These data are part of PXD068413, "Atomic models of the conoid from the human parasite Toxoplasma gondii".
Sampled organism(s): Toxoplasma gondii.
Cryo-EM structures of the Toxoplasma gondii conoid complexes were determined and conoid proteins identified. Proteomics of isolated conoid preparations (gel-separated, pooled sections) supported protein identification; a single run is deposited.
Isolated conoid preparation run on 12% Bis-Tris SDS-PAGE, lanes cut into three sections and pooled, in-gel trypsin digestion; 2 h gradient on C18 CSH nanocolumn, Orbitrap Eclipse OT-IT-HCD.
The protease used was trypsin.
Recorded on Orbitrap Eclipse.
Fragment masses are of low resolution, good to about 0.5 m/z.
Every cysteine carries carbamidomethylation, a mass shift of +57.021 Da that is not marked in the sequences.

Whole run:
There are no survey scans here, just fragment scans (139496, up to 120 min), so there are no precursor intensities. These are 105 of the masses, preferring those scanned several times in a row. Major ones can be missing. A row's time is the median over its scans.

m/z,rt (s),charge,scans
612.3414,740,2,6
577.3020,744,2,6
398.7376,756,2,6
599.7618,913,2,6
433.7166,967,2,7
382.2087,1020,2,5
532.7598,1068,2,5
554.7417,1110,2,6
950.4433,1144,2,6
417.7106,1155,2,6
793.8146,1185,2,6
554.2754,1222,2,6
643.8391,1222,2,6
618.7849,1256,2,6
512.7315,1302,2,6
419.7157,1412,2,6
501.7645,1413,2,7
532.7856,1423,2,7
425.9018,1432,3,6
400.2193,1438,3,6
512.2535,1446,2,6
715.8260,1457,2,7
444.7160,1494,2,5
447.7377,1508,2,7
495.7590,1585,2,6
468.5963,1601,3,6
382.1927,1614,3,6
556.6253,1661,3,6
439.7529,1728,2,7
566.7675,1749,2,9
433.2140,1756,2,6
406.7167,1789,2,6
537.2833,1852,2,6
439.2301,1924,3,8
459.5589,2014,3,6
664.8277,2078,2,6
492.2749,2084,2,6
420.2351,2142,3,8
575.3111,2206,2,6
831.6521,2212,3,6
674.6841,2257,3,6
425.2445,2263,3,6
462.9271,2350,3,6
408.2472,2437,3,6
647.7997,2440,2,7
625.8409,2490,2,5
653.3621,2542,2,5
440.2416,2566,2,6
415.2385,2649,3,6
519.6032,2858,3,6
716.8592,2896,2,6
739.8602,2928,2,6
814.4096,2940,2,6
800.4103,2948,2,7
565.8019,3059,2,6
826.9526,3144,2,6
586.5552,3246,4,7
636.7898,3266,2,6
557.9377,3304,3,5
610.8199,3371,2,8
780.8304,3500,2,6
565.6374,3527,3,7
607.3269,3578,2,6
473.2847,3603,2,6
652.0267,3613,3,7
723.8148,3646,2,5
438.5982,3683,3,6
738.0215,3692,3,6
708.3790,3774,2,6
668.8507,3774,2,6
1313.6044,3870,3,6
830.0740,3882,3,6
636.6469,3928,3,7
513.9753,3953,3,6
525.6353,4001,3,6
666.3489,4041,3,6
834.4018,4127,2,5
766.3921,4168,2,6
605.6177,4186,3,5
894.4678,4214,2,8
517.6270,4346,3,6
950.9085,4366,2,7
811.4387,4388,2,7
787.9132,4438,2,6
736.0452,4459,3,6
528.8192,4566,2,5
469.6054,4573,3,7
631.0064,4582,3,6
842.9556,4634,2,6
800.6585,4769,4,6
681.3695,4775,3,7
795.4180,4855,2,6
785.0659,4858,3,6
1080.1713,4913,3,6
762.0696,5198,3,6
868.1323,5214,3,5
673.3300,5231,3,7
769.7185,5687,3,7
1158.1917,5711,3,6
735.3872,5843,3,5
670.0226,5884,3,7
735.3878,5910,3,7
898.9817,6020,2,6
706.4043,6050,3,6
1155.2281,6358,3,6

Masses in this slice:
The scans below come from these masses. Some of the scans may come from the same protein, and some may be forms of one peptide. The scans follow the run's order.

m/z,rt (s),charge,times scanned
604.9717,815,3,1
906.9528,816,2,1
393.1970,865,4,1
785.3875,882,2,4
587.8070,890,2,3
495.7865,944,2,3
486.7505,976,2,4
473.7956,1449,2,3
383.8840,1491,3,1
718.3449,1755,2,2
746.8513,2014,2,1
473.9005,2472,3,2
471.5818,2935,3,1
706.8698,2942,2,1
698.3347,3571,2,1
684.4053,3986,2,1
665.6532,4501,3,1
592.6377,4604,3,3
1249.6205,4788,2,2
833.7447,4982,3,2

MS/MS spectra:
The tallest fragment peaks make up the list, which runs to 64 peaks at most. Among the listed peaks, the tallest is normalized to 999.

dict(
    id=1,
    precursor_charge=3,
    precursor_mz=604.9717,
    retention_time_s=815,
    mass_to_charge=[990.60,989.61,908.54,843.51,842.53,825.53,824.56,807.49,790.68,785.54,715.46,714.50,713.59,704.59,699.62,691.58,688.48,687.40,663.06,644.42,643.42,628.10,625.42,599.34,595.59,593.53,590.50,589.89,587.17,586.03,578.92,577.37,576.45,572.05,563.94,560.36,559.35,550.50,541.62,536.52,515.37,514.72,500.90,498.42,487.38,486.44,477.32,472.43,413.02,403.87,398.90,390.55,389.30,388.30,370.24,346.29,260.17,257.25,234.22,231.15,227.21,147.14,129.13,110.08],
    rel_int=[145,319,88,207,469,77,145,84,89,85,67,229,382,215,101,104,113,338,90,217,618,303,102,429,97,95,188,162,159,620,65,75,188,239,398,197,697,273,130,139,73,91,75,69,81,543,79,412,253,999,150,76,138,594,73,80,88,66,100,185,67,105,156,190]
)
Candidates, best first: {"SREADKHFGAAPGTPGSK": "near certain, 99%"}
Annotated peaks: 559.35 (b5) | 586.03 (b11(2+)) | 643.42 (y7) | 388.30 (y4) | 486.44 (b8(2+)) | 842.53 (y10) | 599.34 (prec-18(3+)) | 563.94 (y12(2+)) | 713.59 (b14(2+)) | 687.40 (b6) | 989.61 (y11) | 628.10 (y13(2+)) | 550.50 (b10(2+)) | 714.50 (y8) | 644.42 (y7 13C) | 704.59 (b14-18(2+)) | 843.51 (y10 13C) | 560.36 (b5 13C) | 110.08 (imm(H)) | 824.56 (b7 or y10-18) | 990.60 (y11 13C) | 389.30 (y4 13C) | 688.48 (b6 13C) | 147.14 (y1) | 625.42 (y7-18 or b12-18(2+)) | 234.22 (y2) | 514.72 (b9(2+)) | 663.06 (b13(2+)) | 790.68 (b16(2+)) | 785.54 (y9) | 807.49 (b7-17) | 227.21 (b2-17) | 715.46 (y8 13C)

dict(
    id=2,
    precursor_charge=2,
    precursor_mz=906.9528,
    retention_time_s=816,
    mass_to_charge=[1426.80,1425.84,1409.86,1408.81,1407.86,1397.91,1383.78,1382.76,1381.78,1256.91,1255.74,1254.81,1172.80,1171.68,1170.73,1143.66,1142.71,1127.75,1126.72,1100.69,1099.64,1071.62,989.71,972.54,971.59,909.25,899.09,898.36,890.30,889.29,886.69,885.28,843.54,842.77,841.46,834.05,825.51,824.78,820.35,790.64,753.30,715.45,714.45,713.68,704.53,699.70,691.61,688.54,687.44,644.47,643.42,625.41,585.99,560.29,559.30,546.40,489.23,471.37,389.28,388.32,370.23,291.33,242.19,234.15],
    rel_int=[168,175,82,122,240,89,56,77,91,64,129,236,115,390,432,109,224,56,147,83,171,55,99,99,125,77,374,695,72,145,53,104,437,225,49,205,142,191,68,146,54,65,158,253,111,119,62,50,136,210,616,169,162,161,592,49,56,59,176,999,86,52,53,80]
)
The same neutral mass as scan 1, in a different charge state and at about the same time. The peaks in common include scan 1's b6, b11(2+), b14(2+), b16(2+), y2, y4, y7 and y11.
Candidates, best first: {"SREADKHFGAAPGTPGSK": "near certain, 99%"}
Annotated peaks: 388.32 (y4) | 898.36 (prec-18(2+)) | 643.42 (y7) | 559.30 (b5) | 1170.73 (b11) | 1171.68 (b11 13C) | 713.68 (b14(2+)) | 1407.86 (b14-18) | 1254.81 (y13) | 1142.71 (a11) | 644.47 (y7 13C) | 834.05 (b17(2+)) | 389.28 (y4 13C) | 1425.84 (b14) | 1099.64 (b10) | 625.41 (y7-18 or b12-18(2+)) | 1426.80 (b14 13C) | 585.99 (b11(2+)) | 560.29 (b5 13C) | 1126.72 (y12) | 790.64 (b16(2+)) | 825.51 (y10-17) | 687.44 (b6) | 1255.74 (y13 13C) | 971.59 (b8) | 972.54 (b8 13C) | 989.71 (y11) | 1100.69 (b10 13C) | 234.15 (y2) | 471.37 (y5-18) | 1127.75 (y12 13C) | 1071.62 (a10) | 291.33 (y3) | 688.54 (b6 13C) | 546.40 (y6)

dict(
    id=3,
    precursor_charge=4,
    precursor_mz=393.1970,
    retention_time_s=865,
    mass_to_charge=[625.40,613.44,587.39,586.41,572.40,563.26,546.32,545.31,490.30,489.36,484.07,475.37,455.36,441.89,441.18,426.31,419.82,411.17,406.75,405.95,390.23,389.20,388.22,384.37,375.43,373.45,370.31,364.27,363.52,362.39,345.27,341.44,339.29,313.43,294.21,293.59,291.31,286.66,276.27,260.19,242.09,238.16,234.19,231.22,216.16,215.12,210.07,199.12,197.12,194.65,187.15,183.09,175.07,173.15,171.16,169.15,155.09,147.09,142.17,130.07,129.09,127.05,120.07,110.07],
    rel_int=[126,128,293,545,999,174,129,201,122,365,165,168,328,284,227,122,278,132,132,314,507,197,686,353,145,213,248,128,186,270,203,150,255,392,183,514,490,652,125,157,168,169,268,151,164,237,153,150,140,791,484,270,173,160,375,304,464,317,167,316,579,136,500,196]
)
Against scan 2, the neutral mass is about 243.13 Da lighter. The peaks in common include scan 2's y2, y3 and y4.
Candidates, best first: {"EADKHFGAAPGTPGSK": "very likely, 90%"}
Annotated peaks: 388.22 (y4) | 129.09 (y1-18) | 120.07 (imm(F)) | 291.31 (y3) | 489.36 (y5) | 147.09 (y1) | 183.09 (b2-18) | 234.19 (y2) | 389.20 (y4 13C) | 110.07 (imm(H)) | 173.15 (a2) | 625.40 (y7-18) | 490.30 (y5 13C)

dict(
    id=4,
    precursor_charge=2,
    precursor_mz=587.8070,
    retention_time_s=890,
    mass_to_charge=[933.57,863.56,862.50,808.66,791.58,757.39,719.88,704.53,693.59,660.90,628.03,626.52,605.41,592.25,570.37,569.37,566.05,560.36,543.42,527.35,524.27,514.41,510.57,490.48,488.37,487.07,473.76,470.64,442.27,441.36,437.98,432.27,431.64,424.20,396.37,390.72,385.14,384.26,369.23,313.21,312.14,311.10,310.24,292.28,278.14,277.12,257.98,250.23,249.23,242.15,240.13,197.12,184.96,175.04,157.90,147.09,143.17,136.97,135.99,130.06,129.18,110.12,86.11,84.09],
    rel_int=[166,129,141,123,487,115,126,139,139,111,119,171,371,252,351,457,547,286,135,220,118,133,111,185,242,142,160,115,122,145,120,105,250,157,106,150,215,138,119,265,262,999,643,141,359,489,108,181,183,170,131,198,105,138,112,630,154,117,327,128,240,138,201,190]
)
Candidates, best first: {"AAVAASVN[+0.9840]GTQGK": "very likely, 95%"}
Annotated peaks: 147.09 (y1) | 791.58 (y8) | 605.41 (y6) | 313.21 (b4) | 129.18 (y1-18) | 490.48 (y5) | 242.15 (b3) | 933.57 (y10) | 143.17 (b2) | 862.50 (y9) | 704.53 (y7) | 384.26 (b5) | 396.37 (y8(2+))

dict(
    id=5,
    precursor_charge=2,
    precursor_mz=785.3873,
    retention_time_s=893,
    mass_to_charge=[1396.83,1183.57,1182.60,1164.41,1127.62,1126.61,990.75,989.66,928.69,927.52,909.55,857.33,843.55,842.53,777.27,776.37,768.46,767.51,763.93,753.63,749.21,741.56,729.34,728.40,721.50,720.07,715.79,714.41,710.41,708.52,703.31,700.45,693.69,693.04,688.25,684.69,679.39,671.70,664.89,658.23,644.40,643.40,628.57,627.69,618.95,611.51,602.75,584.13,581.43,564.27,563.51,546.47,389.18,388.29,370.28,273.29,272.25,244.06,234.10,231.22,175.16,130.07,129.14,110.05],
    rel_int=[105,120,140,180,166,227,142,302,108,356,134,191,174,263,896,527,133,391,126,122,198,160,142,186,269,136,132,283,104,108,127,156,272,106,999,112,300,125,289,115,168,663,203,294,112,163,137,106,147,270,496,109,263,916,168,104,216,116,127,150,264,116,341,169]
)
Relative to scan 2, the neutral mass is about 243.13 Da lighter. Shared peaks include that scan's y2, y4, y6, y7, y11 and y12. Moved by the same mass: that scan's b8 to 728.40 (b6 here), b11 to 927.52 (b9 here), b14 to 1182.60 (b12 here).
Candidates, best first: {"EADKHFGAAPGTPGSK": "near certain, 99%"}
Annotated peaks: 388.29 (y4) | 777.27 (prec-17(2+)) | 643.40 (y7) | 776.37 (prec-18(2+)) | 767.51 (b7-18 or y9-18) | 927.52 (b9) | 129.14 (y1-18) | 989.66 (y11) | 714.41 (y8) | 842.53 (y10) | 389.18 (y4 13C) | 1126.61 (y12) | 728.40 (b6) | 843.55 (y10 13C) | 110.05 (imm(H)) | 370.28 (y4-18) | 644.40 (y7 13C) | 1127.62 (y12 13C) | 700.45 (a6) | 581.43 (b5) | 990.75 (y11 13C) | 1182.60 (b12) | 909.55 (b9-18) | 234.10 (y2) | 1183.57 (b12 13C) | 546.47 (y6) | 928.69 (b9 13C) | 710.41 (b6-18)

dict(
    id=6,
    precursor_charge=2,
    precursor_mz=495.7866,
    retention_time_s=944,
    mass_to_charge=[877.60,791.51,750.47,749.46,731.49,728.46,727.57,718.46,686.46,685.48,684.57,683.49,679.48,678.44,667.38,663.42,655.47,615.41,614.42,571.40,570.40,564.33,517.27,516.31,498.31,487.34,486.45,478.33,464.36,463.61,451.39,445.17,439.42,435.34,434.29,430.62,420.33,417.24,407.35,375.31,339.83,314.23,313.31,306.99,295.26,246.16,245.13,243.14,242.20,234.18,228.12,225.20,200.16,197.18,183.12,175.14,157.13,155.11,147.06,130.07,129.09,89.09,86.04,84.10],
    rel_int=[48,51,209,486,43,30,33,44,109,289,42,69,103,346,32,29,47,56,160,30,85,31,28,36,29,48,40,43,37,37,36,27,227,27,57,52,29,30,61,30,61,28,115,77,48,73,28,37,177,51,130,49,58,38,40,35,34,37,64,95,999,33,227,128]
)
Candidates, best first: {"LKAPM[+15.9949]SLSK": "near certain, 99%"}
Annotated peaks: 129.09 (y1-18) | 749.46 (y7) | 678.44 (y6) | 439.42 (y8(2+)) | 750.47 (y7 13C) | 242.20 (b2) | 313.31 (b3) | 679.48 (y6 13C) | 147.06 (y1) | 434.29 (y4) | 234.18 (y2) | 225.20 (b2-17) | 877.60 (y8) | 295.26 (b3-18) | 731.49 (y7-18) | 564.33 (y5-17) | 417.24 (y4-17)

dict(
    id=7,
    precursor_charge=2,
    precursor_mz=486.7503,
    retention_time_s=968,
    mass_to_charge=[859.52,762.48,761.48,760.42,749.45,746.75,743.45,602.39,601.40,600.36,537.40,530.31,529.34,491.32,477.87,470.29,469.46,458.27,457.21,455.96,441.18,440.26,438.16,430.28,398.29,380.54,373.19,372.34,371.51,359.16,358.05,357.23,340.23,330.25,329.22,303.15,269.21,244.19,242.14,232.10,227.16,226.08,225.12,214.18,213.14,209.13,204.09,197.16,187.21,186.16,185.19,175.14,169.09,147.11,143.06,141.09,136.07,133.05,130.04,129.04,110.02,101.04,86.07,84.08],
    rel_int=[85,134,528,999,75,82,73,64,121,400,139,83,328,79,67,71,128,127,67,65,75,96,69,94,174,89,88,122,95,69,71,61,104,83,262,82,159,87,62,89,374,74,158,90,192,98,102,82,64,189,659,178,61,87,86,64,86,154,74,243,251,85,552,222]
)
Candidates, best first: {"LVCAAEGPR": "near certain, 99%"}
Annotated peaks: 760.42 (y7) | 185.19 (a2) | 761.48 (y7 13C) | 600.36 (y6) | 529.34 (y5) | 329.22 (y3) | 213.14 (b2) | 175.14 (y1) | 458.27 (y4) | 601.40 (y6 13C) | 440.26 (y4-18) | 430.28 (y8(2+)) | 373.19 (b3) | 859.52 (y8) | 530.31 (y5 13C) | 743.45 (y7-17) | 477.87 (prec-18(2+))

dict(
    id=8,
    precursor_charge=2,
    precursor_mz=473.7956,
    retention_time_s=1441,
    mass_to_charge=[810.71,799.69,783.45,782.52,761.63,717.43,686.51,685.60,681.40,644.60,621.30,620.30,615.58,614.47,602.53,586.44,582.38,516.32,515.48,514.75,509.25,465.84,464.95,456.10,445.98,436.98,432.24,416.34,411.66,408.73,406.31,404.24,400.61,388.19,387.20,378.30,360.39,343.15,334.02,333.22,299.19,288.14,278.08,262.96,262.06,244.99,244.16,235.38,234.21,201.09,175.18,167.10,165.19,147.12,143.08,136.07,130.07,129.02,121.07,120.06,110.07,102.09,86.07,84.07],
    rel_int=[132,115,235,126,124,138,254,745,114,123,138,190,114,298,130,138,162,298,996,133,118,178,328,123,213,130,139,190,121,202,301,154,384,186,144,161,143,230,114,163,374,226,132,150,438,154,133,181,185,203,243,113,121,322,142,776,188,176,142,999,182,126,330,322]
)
Candidates, best first: {"FNAVVLKR": "near certain, 99%"}
Annotated peaks: 515.48 (y4) | 685.60 (y6) | 262.06 (b2) | 400.61 (y7(2+)) | 86.07 (imm(L/I)) | 464.95 (prec-18(2+)) | 516.32 (y4 13C) | 614.47 (y5) | 686.51 (y6 13C) | 175.18 (y1) | 416.34 (y3) | 234.21 (a2) | 333.22 (b3) | 432.24 (b4) | 244.16 (b2-18) | 782.52 (y7-17) | 799.69 (y7) | 615.58 (y5 13C)

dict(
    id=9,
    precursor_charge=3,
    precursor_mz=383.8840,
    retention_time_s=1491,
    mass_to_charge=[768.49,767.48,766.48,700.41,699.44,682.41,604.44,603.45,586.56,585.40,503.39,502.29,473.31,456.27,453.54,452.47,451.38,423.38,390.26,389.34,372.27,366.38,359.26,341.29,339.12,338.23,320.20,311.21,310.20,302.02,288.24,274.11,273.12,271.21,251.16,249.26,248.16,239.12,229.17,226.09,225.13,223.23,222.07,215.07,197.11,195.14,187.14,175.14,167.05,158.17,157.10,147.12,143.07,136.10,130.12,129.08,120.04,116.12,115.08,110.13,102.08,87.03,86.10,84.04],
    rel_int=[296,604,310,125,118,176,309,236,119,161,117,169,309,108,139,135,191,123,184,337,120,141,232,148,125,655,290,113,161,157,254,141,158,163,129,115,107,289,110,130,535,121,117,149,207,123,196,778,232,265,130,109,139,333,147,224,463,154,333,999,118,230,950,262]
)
Candidates, best first: {"LSHLPENALR": "near certain, 99%"}
Annotated peaks: 110.13 (imm(H)) | 86.10 (imm(L/I)) | 175.14 (y1) | 338.23 (b3) | 473.31 (y4) | 320.20 (b3-18) | 288.24 (y2) | 359.26 (y3) | 451.38 (b4) | 271.21 (y2-17) | 310.20 (a3) | 341.29 (y3-18 or y6-18(2+)) | 157.10 (y1-18) | 699.44 (y6) | 456.27 (y4-17)

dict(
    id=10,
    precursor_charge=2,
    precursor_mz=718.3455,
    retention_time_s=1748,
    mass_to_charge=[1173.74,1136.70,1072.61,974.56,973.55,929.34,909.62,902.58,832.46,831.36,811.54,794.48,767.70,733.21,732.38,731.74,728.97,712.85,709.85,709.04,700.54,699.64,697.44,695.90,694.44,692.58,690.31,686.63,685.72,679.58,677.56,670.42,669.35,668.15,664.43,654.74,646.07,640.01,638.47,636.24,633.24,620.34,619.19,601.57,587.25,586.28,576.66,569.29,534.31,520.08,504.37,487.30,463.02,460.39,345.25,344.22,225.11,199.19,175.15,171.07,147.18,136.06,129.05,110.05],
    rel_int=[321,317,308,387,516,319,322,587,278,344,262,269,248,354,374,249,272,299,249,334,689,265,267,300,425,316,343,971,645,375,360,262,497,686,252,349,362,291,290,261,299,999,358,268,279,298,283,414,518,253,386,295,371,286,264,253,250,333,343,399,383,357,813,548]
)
Candidates, best first: {"TPTYAAVCM[+15.9949]HIR": "near certain, 99%"}
Annotated peaks: 668.15 (y11(2+)) | 902.58 (y7) | 110.05 (imm(H)) | 534.31 (b5) | 973.55 (y8) | 171.07 (a2) | 974.56 (y8 13C) | 732.38 (y5) | 136.06 (imm(Y)) | 831.36 (y6) | 175.15 (y1) | 199.19 (b2) | 1136.70 (y9) | 487.30 (y8(2+))

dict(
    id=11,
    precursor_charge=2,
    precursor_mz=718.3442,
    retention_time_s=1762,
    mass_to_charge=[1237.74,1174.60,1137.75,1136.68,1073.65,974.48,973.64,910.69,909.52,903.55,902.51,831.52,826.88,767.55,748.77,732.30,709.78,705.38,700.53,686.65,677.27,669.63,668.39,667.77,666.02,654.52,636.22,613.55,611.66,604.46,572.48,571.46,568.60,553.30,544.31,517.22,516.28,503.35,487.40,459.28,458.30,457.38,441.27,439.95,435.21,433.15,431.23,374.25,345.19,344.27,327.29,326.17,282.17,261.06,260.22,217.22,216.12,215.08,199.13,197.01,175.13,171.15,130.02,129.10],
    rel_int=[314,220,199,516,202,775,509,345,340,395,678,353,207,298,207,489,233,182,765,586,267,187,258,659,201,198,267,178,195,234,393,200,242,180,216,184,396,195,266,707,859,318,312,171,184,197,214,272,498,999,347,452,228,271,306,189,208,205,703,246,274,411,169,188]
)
Same precursor as scan 10 and at about the same time. Shared peaks include scan 10's b2, y1, y5, y6, y7, y8, y8(2+) and y9.
Candidates, best first: {"TPTYAAVCM[+15.9949]HIR": "near certain, 98%"}
Annotated peaks: 199.13 (b2) | 902.51 (y7) | 1136.68 (y9) | 973.64 (y8) | 732.30 (y5) | 171.15 (a2) | 516.28 (b5-18) | 903.55 (y7 13C) | 572.48 (y4) | 831.52 (y6) | 1237.74 (y10) | 175.13 (y1) | 487.40 (y8(2+)) | 709.78 (prec-18(2+)) | 282.17 (b3-18) | 1137.75 (y9 13C) | 517.22 (b5-18 13C)

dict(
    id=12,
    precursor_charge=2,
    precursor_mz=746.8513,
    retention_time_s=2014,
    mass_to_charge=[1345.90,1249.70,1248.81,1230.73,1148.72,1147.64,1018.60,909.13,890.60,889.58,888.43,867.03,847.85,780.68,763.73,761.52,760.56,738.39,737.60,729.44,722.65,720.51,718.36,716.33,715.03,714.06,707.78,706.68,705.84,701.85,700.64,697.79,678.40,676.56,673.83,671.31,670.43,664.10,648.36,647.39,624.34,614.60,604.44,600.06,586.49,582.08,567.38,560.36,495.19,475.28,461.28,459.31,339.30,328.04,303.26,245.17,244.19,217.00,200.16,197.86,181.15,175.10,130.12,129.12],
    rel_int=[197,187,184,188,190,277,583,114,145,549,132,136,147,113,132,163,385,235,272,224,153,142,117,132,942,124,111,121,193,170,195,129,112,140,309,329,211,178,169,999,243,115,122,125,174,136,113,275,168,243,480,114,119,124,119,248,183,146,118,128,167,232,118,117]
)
Candidates, best first: {"M[+15.9949]PTEEEISVSAAGR": "near certain, 99%"}
Annotated peaks: 647.39 (y7) | 1018.60 (y10) | 889.58 (y9) | 461.28 (y5) | 760.56 (y8) | 673.83 (y13(2+)) | 1147.64 (y11) | 560.36 (y6) | 245.17 (b2) | 475.28 (b4) | 175.10 (y1) | 1148.72 (y11 13C) | 1248.81 (y12) | 648.36 (y7 13C) | 761.52 (y8 13C) | 890.60 (y9 13C) | 604.44 (b5) | 303.26 (y3)

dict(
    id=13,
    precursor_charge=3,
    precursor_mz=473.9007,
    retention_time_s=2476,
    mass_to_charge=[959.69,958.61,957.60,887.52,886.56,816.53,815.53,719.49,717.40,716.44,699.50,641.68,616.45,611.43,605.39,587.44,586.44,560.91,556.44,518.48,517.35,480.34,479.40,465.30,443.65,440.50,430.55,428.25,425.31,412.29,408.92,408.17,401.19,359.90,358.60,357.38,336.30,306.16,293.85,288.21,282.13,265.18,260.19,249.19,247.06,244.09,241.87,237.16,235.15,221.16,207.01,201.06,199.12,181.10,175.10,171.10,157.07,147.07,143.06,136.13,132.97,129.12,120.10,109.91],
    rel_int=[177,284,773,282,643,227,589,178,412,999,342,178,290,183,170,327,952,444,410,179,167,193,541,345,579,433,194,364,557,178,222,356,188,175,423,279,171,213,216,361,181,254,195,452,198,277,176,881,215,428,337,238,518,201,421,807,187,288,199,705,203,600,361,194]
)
Relative to scan 11, the neutral mass is about 15.99 Da lighter. The peaks in common include scan 11's b2 and y1. Moved by the same mass: scan 11's y4 to 556.44, y5 to 716.44, y6 to 815.53, y7 to 886.56, y8 to 957.60.
Candidates, best first: {"TPTYAAVCMHIR": "near certain, 99%"}
Annotated peaks: 716.44 (y5) | 957.60 (y8) | 136.13 (imm(Y)) | 886.56 (y7) | 815.53 (y6) | 443.65 (y7(2+)) | 425.31 (y3) | 479.40 (y8(2+)) | 199.12 (b2) | 560.91 (y9(2+)) | 440.50 (y11(3+)) | 175.10 (y1) | 717.40 (y5 13C) | 556.44 (y4) | 288.21 (y2) | 408.17 (y6(2+) or y10(3+)) | 958.61 (y8 13C) | 887.52 (y7 13C) | 816.53 (y6 13C) | 181.10 (b2-18) | 611.43 (y10(2+)) | 605.39 (b6)

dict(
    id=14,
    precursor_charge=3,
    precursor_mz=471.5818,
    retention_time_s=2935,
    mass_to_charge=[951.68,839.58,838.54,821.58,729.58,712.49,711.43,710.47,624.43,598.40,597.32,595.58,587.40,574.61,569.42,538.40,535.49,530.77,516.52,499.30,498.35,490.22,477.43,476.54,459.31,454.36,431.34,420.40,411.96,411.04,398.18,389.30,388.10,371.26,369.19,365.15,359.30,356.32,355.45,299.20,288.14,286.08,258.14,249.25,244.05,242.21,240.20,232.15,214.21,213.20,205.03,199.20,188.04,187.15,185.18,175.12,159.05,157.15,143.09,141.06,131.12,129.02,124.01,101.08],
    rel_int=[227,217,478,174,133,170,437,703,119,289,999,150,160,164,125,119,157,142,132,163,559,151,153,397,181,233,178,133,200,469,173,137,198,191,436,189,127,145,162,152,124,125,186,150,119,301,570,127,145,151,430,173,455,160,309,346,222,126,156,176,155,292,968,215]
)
Candidates, best first: {"GM[+15.9949]ASVLQIVEHGR": "near certain, 99%"}
Annotated peaks: 597.32 (y5) | 710.47 (y6) | 498.35 (y4) | 838.54 (y7) | 369.19 (y3) | 205.03 (b2) | 476.54 (y8(2+)) | 175.12 (y1) | 185.18 (y3(2+)) | 598.40 (y5 13C) | 951.68 (y8) | 839.58 (y7 13C) | 258.14 (b3-18) | 499.30 (y4 13C) | 299.20 (y5(2+)) | 232.15 (y2) | 157.15 (y1-18) | 569.42 (y10(2+)) | 288.14 (b6(2+))

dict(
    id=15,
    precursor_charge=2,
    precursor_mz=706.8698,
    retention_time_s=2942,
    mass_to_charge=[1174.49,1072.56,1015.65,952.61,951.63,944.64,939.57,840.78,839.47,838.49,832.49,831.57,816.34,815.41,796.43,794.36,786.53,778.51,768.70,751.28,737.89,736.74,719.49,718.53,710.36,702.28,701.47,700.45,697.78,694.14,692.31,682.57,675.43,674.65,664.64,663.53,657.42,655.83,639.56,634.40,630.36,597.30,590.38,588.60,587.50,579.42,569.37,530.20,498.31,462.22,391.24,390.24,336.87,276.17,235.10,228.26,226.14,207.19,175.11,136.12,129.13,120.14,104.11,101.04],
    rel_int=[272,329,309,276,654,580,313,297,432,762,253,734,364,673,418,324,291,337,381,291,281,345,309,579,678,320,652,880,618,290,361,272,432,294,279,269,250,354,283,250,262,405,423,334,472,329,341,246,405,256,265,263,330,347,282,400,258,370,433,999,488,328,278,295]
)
Same neutral mass as scan 14, at another charge and at about the same time. Shared peaks include that scan's y1, y4, y5, y6, y7, y8 and y10(2+).
Candidates, best first: {"GM[+15.9949]ASVLQIVEHGR": "near certain, 98%"}
Annotated peaks: 838.49 (y7) | 710.36 (y6) | 951.63 (y8) | 697.78 (prec-18(2+)) | 175.11 (y1) | 839.47 (y7 13C) | 498.31 (y4) | 597.30 (y5) | 276.17 (b3) | 569.37 (y10(2+)) | 952.61 (y8 13C) | 462.22 (b5)

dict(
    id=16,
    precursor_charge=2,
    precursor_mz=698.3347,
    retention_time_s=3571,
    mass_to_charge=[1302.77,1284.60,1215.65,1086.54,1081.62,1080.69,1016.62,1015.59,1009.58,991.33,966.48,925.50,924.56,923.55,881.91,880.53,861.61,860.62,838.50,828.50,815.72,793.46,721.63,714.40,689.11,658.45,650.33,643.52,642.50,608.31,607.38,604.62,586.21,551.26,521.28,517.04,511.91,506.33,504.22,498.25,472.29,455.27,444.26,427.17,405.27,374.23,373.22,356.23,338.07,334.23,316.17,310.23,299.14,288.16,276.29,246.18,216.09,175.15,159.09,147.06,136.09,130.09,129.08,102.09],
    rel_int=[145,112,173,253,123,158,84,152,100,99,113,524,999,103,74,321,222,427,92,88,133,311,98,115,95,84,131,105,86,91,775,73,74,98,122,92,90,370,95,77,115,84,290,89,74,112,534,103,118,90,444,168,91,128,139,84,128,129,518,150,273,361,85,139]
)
Candidates, best first: {"WEGVPIYM[+15.9949]EAGK": "near certain, 99%"}
Annotated peaks: 924.56 (y8) | 373.22 (b3) | 925.50 (y8 13C) | 316.17 (b2) | 444.26 (a4) | 136.09 (imm(Y)) | 1080.69 (y10) | 147.06 (y1) | 288.16 (a2) | 1081.62 (y10 13C) | 472.29 (b4) | 714.40 (y6) | 374.23 (b3 13C) | 551.26 (y5 or b5-18) | 129.08 (y1-18) | 405.27 (y7-18(2+))

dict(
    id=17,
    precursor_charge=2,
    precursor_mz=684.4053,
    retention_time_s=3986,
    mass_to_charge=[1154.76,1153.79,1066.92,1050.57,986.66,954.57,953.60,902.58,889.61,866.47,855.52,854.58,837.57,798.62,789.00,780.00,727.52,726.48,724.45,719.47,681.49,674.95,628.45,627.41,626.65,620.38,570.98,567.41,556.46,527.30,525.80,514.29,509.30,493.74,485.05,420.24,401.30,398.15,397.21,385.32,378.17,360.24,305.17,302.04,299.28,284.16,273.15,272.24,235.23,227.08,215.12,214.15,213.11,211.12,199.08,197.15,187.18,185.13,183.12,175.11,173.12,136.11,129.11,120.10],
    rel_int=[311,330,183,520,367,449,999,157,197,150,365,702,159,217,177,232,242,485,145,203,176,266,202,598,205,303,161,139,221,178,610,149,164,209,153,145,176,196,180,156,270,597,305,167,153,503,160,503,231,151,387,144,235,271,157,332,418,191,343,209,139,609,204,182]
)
Candidates, best first: {"ITSIVQVANGIPR": "near certain, 99%"}
Annotated peaks: 953.60 (y9) | 854.58 (y8) | 627.41 (y6) | 272.24 (y2) | 284.16 (b3-18) | 726.48 (y7) | 954.57 (y9 13C) | 187.18 (a2) | 215.12 (b2) | 855.52 (y8 13C) | 197.15 (b2-18) | 1153.79 (y11) | 727.52 (y7 13C) | 556.46 (y5) | 175.11 (y1) | 628.45 (y6 13C) | 397.21 (b4-18) | 385.32 (y3) | 514.29 (b5) | 724.45 (b7-17)

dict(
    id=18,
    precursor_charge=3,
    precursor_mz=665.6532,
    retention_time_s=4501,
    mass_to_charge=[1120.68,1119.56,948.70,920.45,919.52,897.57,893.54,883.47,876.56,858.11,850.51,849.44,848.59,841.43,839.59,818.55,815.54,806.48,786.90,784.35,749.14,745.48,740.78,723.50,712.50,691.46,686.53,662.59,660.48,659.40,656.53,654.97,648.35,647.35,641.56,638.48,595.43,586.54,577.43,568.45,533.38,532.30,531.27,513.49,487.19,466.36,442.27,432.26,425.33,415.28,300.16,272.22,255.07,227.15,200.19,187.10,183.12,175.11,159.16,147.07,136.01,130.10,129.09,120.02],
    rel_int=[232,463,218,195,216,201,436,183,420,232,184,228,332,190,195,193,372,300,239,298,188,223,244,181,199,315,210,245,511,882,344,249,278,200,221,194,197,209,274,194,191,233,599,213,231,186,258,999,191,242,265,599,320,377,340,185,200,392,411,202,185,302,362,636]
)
Candidates, best first: {"WLGEKDFPESFQVPCR": "near certain, 98%"}
Annotated peaks: 432.26 (y3) | 659.40 (y5) | 120.02 (imm(F)) | 272.22 (a2) | 531.27 (y4) | 1119.56 (y9) | 893.54 (y7) | 876.56 (b7) | 159.16 (imm(W)) | 175.11 (y1) | 848.59 (y14(2+)) | 691.46 (y11(2+)) | 806.48 (y6) | 300.16 (b2) | 415.28 (y3-17) | 532.30 (y4 13C) | 1120.68 (y9 13C) | 487.19 (b8(2+)) | 595.43 (b10(2+)) | 839.59 (y14-18(2+))

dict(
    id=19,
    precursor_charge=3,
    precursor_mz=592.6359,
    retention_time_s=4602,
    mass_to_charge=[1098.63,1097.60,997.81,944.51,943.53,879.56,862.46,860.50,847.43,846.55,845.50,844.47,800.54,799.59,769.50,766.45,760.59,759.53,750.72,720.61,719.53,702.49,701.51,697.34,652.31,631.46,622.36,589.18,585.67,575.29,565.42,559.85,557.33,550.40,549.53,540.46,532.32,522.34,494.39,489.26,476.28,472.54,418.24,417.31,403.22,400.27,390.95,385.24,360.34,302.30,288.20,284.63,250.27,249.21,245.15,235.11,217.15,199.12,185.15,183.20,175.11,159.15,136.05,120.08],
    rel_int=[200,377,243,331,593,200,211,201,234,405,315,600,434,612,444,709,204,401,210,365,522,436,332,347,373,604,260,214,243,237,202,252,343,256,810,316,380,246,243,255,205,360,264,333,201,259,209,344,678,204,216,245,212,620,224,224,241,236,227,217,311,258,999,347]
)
Candidates, best first: {"LYPFGTPGPSGAVDELR": "near certain, 99%"}
Annotated peaks: 136.05 (imm(Y)) | 549.53 (y11(2+)) | 249.21 (a2) | 631.46 (y5) | 943.53 (y9) | 702.49 (y6) | 846.55 (y8) | 759.53 (y7) | 532.32 (y4) | 1097.60 (y11) | 472.54 (y9(2+)) | 120.08 (imm(F)) | 417.31 (y3) | 944.51 (y9 13C) | 175.11 (y1) | 400.27 (y3-17) | 847.43 (y8 13C) | 288.20 (y2) | 750.72 (y15(2+)) | 760.59 (y7 13C) | 1098.63 (y11 13C)

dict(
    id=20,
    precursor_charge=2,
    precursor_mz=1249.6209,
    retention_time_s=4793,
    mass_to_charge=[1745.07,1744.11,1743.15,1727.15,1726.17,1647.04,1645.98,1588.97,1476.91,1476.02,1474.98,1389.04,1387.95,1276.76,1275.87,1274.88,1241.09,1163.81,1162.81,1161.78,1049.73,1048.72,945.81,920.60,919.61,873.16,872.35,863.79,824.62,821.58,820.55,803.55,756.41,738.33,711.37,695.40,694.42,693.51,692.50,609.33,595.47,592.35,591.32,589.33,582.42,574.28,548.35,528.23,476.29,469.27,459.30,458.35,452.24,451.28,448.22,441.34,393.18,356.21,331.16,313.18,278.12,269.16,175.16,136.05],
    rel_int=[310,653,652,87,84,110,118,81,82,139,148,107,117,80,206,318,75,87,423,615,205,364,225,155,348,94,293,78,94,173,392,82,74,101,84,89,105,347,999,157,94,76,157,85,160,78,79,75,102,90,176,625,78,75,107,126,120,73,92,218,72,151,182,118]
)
Candidates, best first: {"ESNYDFPGNSLILEVQPHPSVR": "near certain, 99%"}
Annotated peaks: 692.50 (y6) | 1744.11 (y16 13C) | 1743.15 (y16) | 458.35 (y4) | 1161.78 (y10) | 1162.81 (y10 13C) | 820.55 (y7) | 1048.72 (y9) | 919.61 (y8) | 693.51 (y6 13C) | 1274.88 (y11) | 872.35 (y16(2+)) | 945.81 (y17(2+)) | 313.18 (b3-18) | 1275.87 (y11 13C) | 1049.73 (y9 13C) | 175.16 (y1) | 459.30 (y4 13C) | 821.58 (y7 13C) | 591.32 (b5-18) | 609.33 (b5) | 920.60 (y8 13C) | 1474.98 (y13) | 1476.02 (y13 13C) | 441.34 (y4-17) | 1645.98 (y15) | 136.05 (imm(Y)) | 1387.95 (y12) | 1647.04 (y15 13C) | 1389.04 (y12 13C) | 476.29 (b4-18) | 738.33 (b6-18 or y13(2+)) | 595.47 (y5) | 331.16 (b3) | 803.55 (y7-17) | 1588.97 (y14) | 756.41 (b6)

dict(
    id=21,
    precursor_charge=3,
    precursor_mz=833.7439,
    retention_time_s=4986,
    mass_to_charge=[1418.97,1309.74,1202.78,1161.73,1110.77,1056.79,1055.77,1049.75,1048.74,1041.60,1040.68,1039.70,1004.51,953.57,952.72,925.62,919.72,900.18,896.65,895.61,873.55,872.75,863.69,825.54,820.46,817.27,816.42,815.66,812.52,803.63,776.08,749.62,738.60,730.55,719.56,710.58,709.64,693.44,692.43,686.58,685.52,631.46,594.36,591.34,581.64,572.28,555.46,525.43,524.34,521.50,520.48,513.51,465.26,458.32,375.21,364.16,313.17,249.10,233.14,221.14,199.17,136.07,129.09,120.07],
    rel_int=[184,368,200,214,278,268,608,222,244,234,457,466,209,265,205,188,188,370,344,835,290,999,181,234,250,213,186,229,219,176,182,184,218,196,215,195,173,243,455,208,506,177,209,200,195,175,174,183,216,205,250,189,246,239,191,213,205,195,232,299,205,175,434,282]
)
Compared with scan 20, the neutral mass is about 0.98 Da heavier. Recurring here: that scan's y4, y6, y7, y8, y9, y10 and y16(2+).
Candidates, best first: {"ESNYDFPGN[+0.9840]SLILEVQPHPSVR": "likely, 70%"}
Annotated peaks: 872.75 (y16(2+)) | 895.61 (b16-18(2+)) | 685.52 (y12-18(2+)) | 692.43 (y6) | 120.07 (imm(F)) | 820.46 (y7) | 1048.74 (y9) | 693.44 (y6 13C) | 458.32 (y4) | 1161.73 (y10) | 199.17 (b2-18) | 313.17 (b3-18) | 591.34 (b5-18) | 581.64 (y10(2+)) | 919.72 (y8) | 863.69 (y16-18(2+)) | 136.07 (imm(Y))

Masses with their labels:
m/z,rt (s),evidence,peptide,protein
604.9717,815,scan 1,SREADKHFGAAPGTPGSK,RPL18
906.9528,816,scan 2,SREADKHFGAAPGTPGSK,RPL18
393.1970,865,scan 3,EADKHFGAAPGTPGSK,RPL18
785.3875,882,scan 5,EADKHFGAAPGTPGSK,RPL18
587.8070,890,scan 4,AAVAASVN[+0.9840]GTQGK,Glucose-6-phosphate 1-dehydrogenase (A0A125YWK7)
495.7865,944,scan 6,LKAPM[+15.9949]SLSK,RPL18
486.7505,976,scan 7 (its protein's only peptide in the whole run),LVCAAEGPR,POLR1C (rests on one peptide)
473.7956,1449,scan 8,FNAVVLKR,RPL18
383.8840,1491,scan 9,LSHLPENALR,"Tsp1 domain TSP12 (Precursor),related protein (S8G720)"
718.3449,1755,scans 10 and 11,TPTYAAVCM[+15.9949]HIR,Glucose-6-phosphate 1-dehydrogenase (A0A125YWK7)
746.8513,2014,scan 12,M[+15.9949]PTEEEISVSAAGR,"Tsp1 domain TSP12 (Precursor),related protein (S8G720)"
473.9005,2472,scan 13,TPTYAAVCMHIR,Glucose-6-phosphate 1-dehydrogenase (A0A125YWK7)
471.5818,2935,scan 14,GM[+15.9949]ASVLQIVEHGR,"Tsp1 domain TSP12 (Precursor),related protein (S8G720)"
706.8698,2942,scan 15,GM[+15.9949]ASVLQIVEHGR,"Tsp1 domain TSP12 (Precursor),related protein (S8G720)"
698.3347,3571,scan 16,WEGVPIYM[+15.9949]EAGK,Glucose-6-phosphate 1-dehydrogenase (A0A125YWK7)
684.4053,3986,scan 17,ITSIVQVANGIPR,"Tsp1 domain TSP12 (Precursor),related protein (S8G720)"
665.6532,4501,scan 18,WLGEKDFPESFQVPCR,"Tsp1 domain TSP12 (Precursor),related protein (S8G720)"
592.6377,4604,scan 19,LYPFGTPGPSGAVDELR,Glucose-6-phosphate 1-dehydrogenase (A0A125YWK7)
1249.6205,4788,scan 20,ESNYDFPGNSLILEVQPHPSVR,Glucose-6-phosphate 1-dehydrogenase (A0A125YWK7)
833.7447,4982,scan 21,ESNYDFPGN[+0.9840]SLILEVQPHPSVR (uncertain),"Glucose-6-phosphate 1-dehydrogenase (A0A125YWK7), if the peptide is right"

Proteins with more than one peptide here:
- Scans 1, 2, 3, 5, 6 and 8: 4 peptides of Ribosomal protein RPL18 (RPL18, A0A125YRB1). These scans cover residues 44-51, 58-66 and 144-161 of its 187 residues.
- Scans 4, 10, 11, 13, 16, 19 and 20: 5 peptides of Glucose-6-phosphate 1-dehydrogenase (TGME49_294200, A0A125YWK7). These scans cover residues 366-377, 381-392, 413-434 and 512-541 of its 560 residues. Scan 21 may belong here too.
- Scans 9, 12, 14, 15, 17 and 18: 5 peptides of Tsp1 domain TSP12 (Precursor),related protein (TGME49_279420, S8G720). These scans cover residues 455-467, 527-536, 774-802 and 917-930 of its 1329 residues.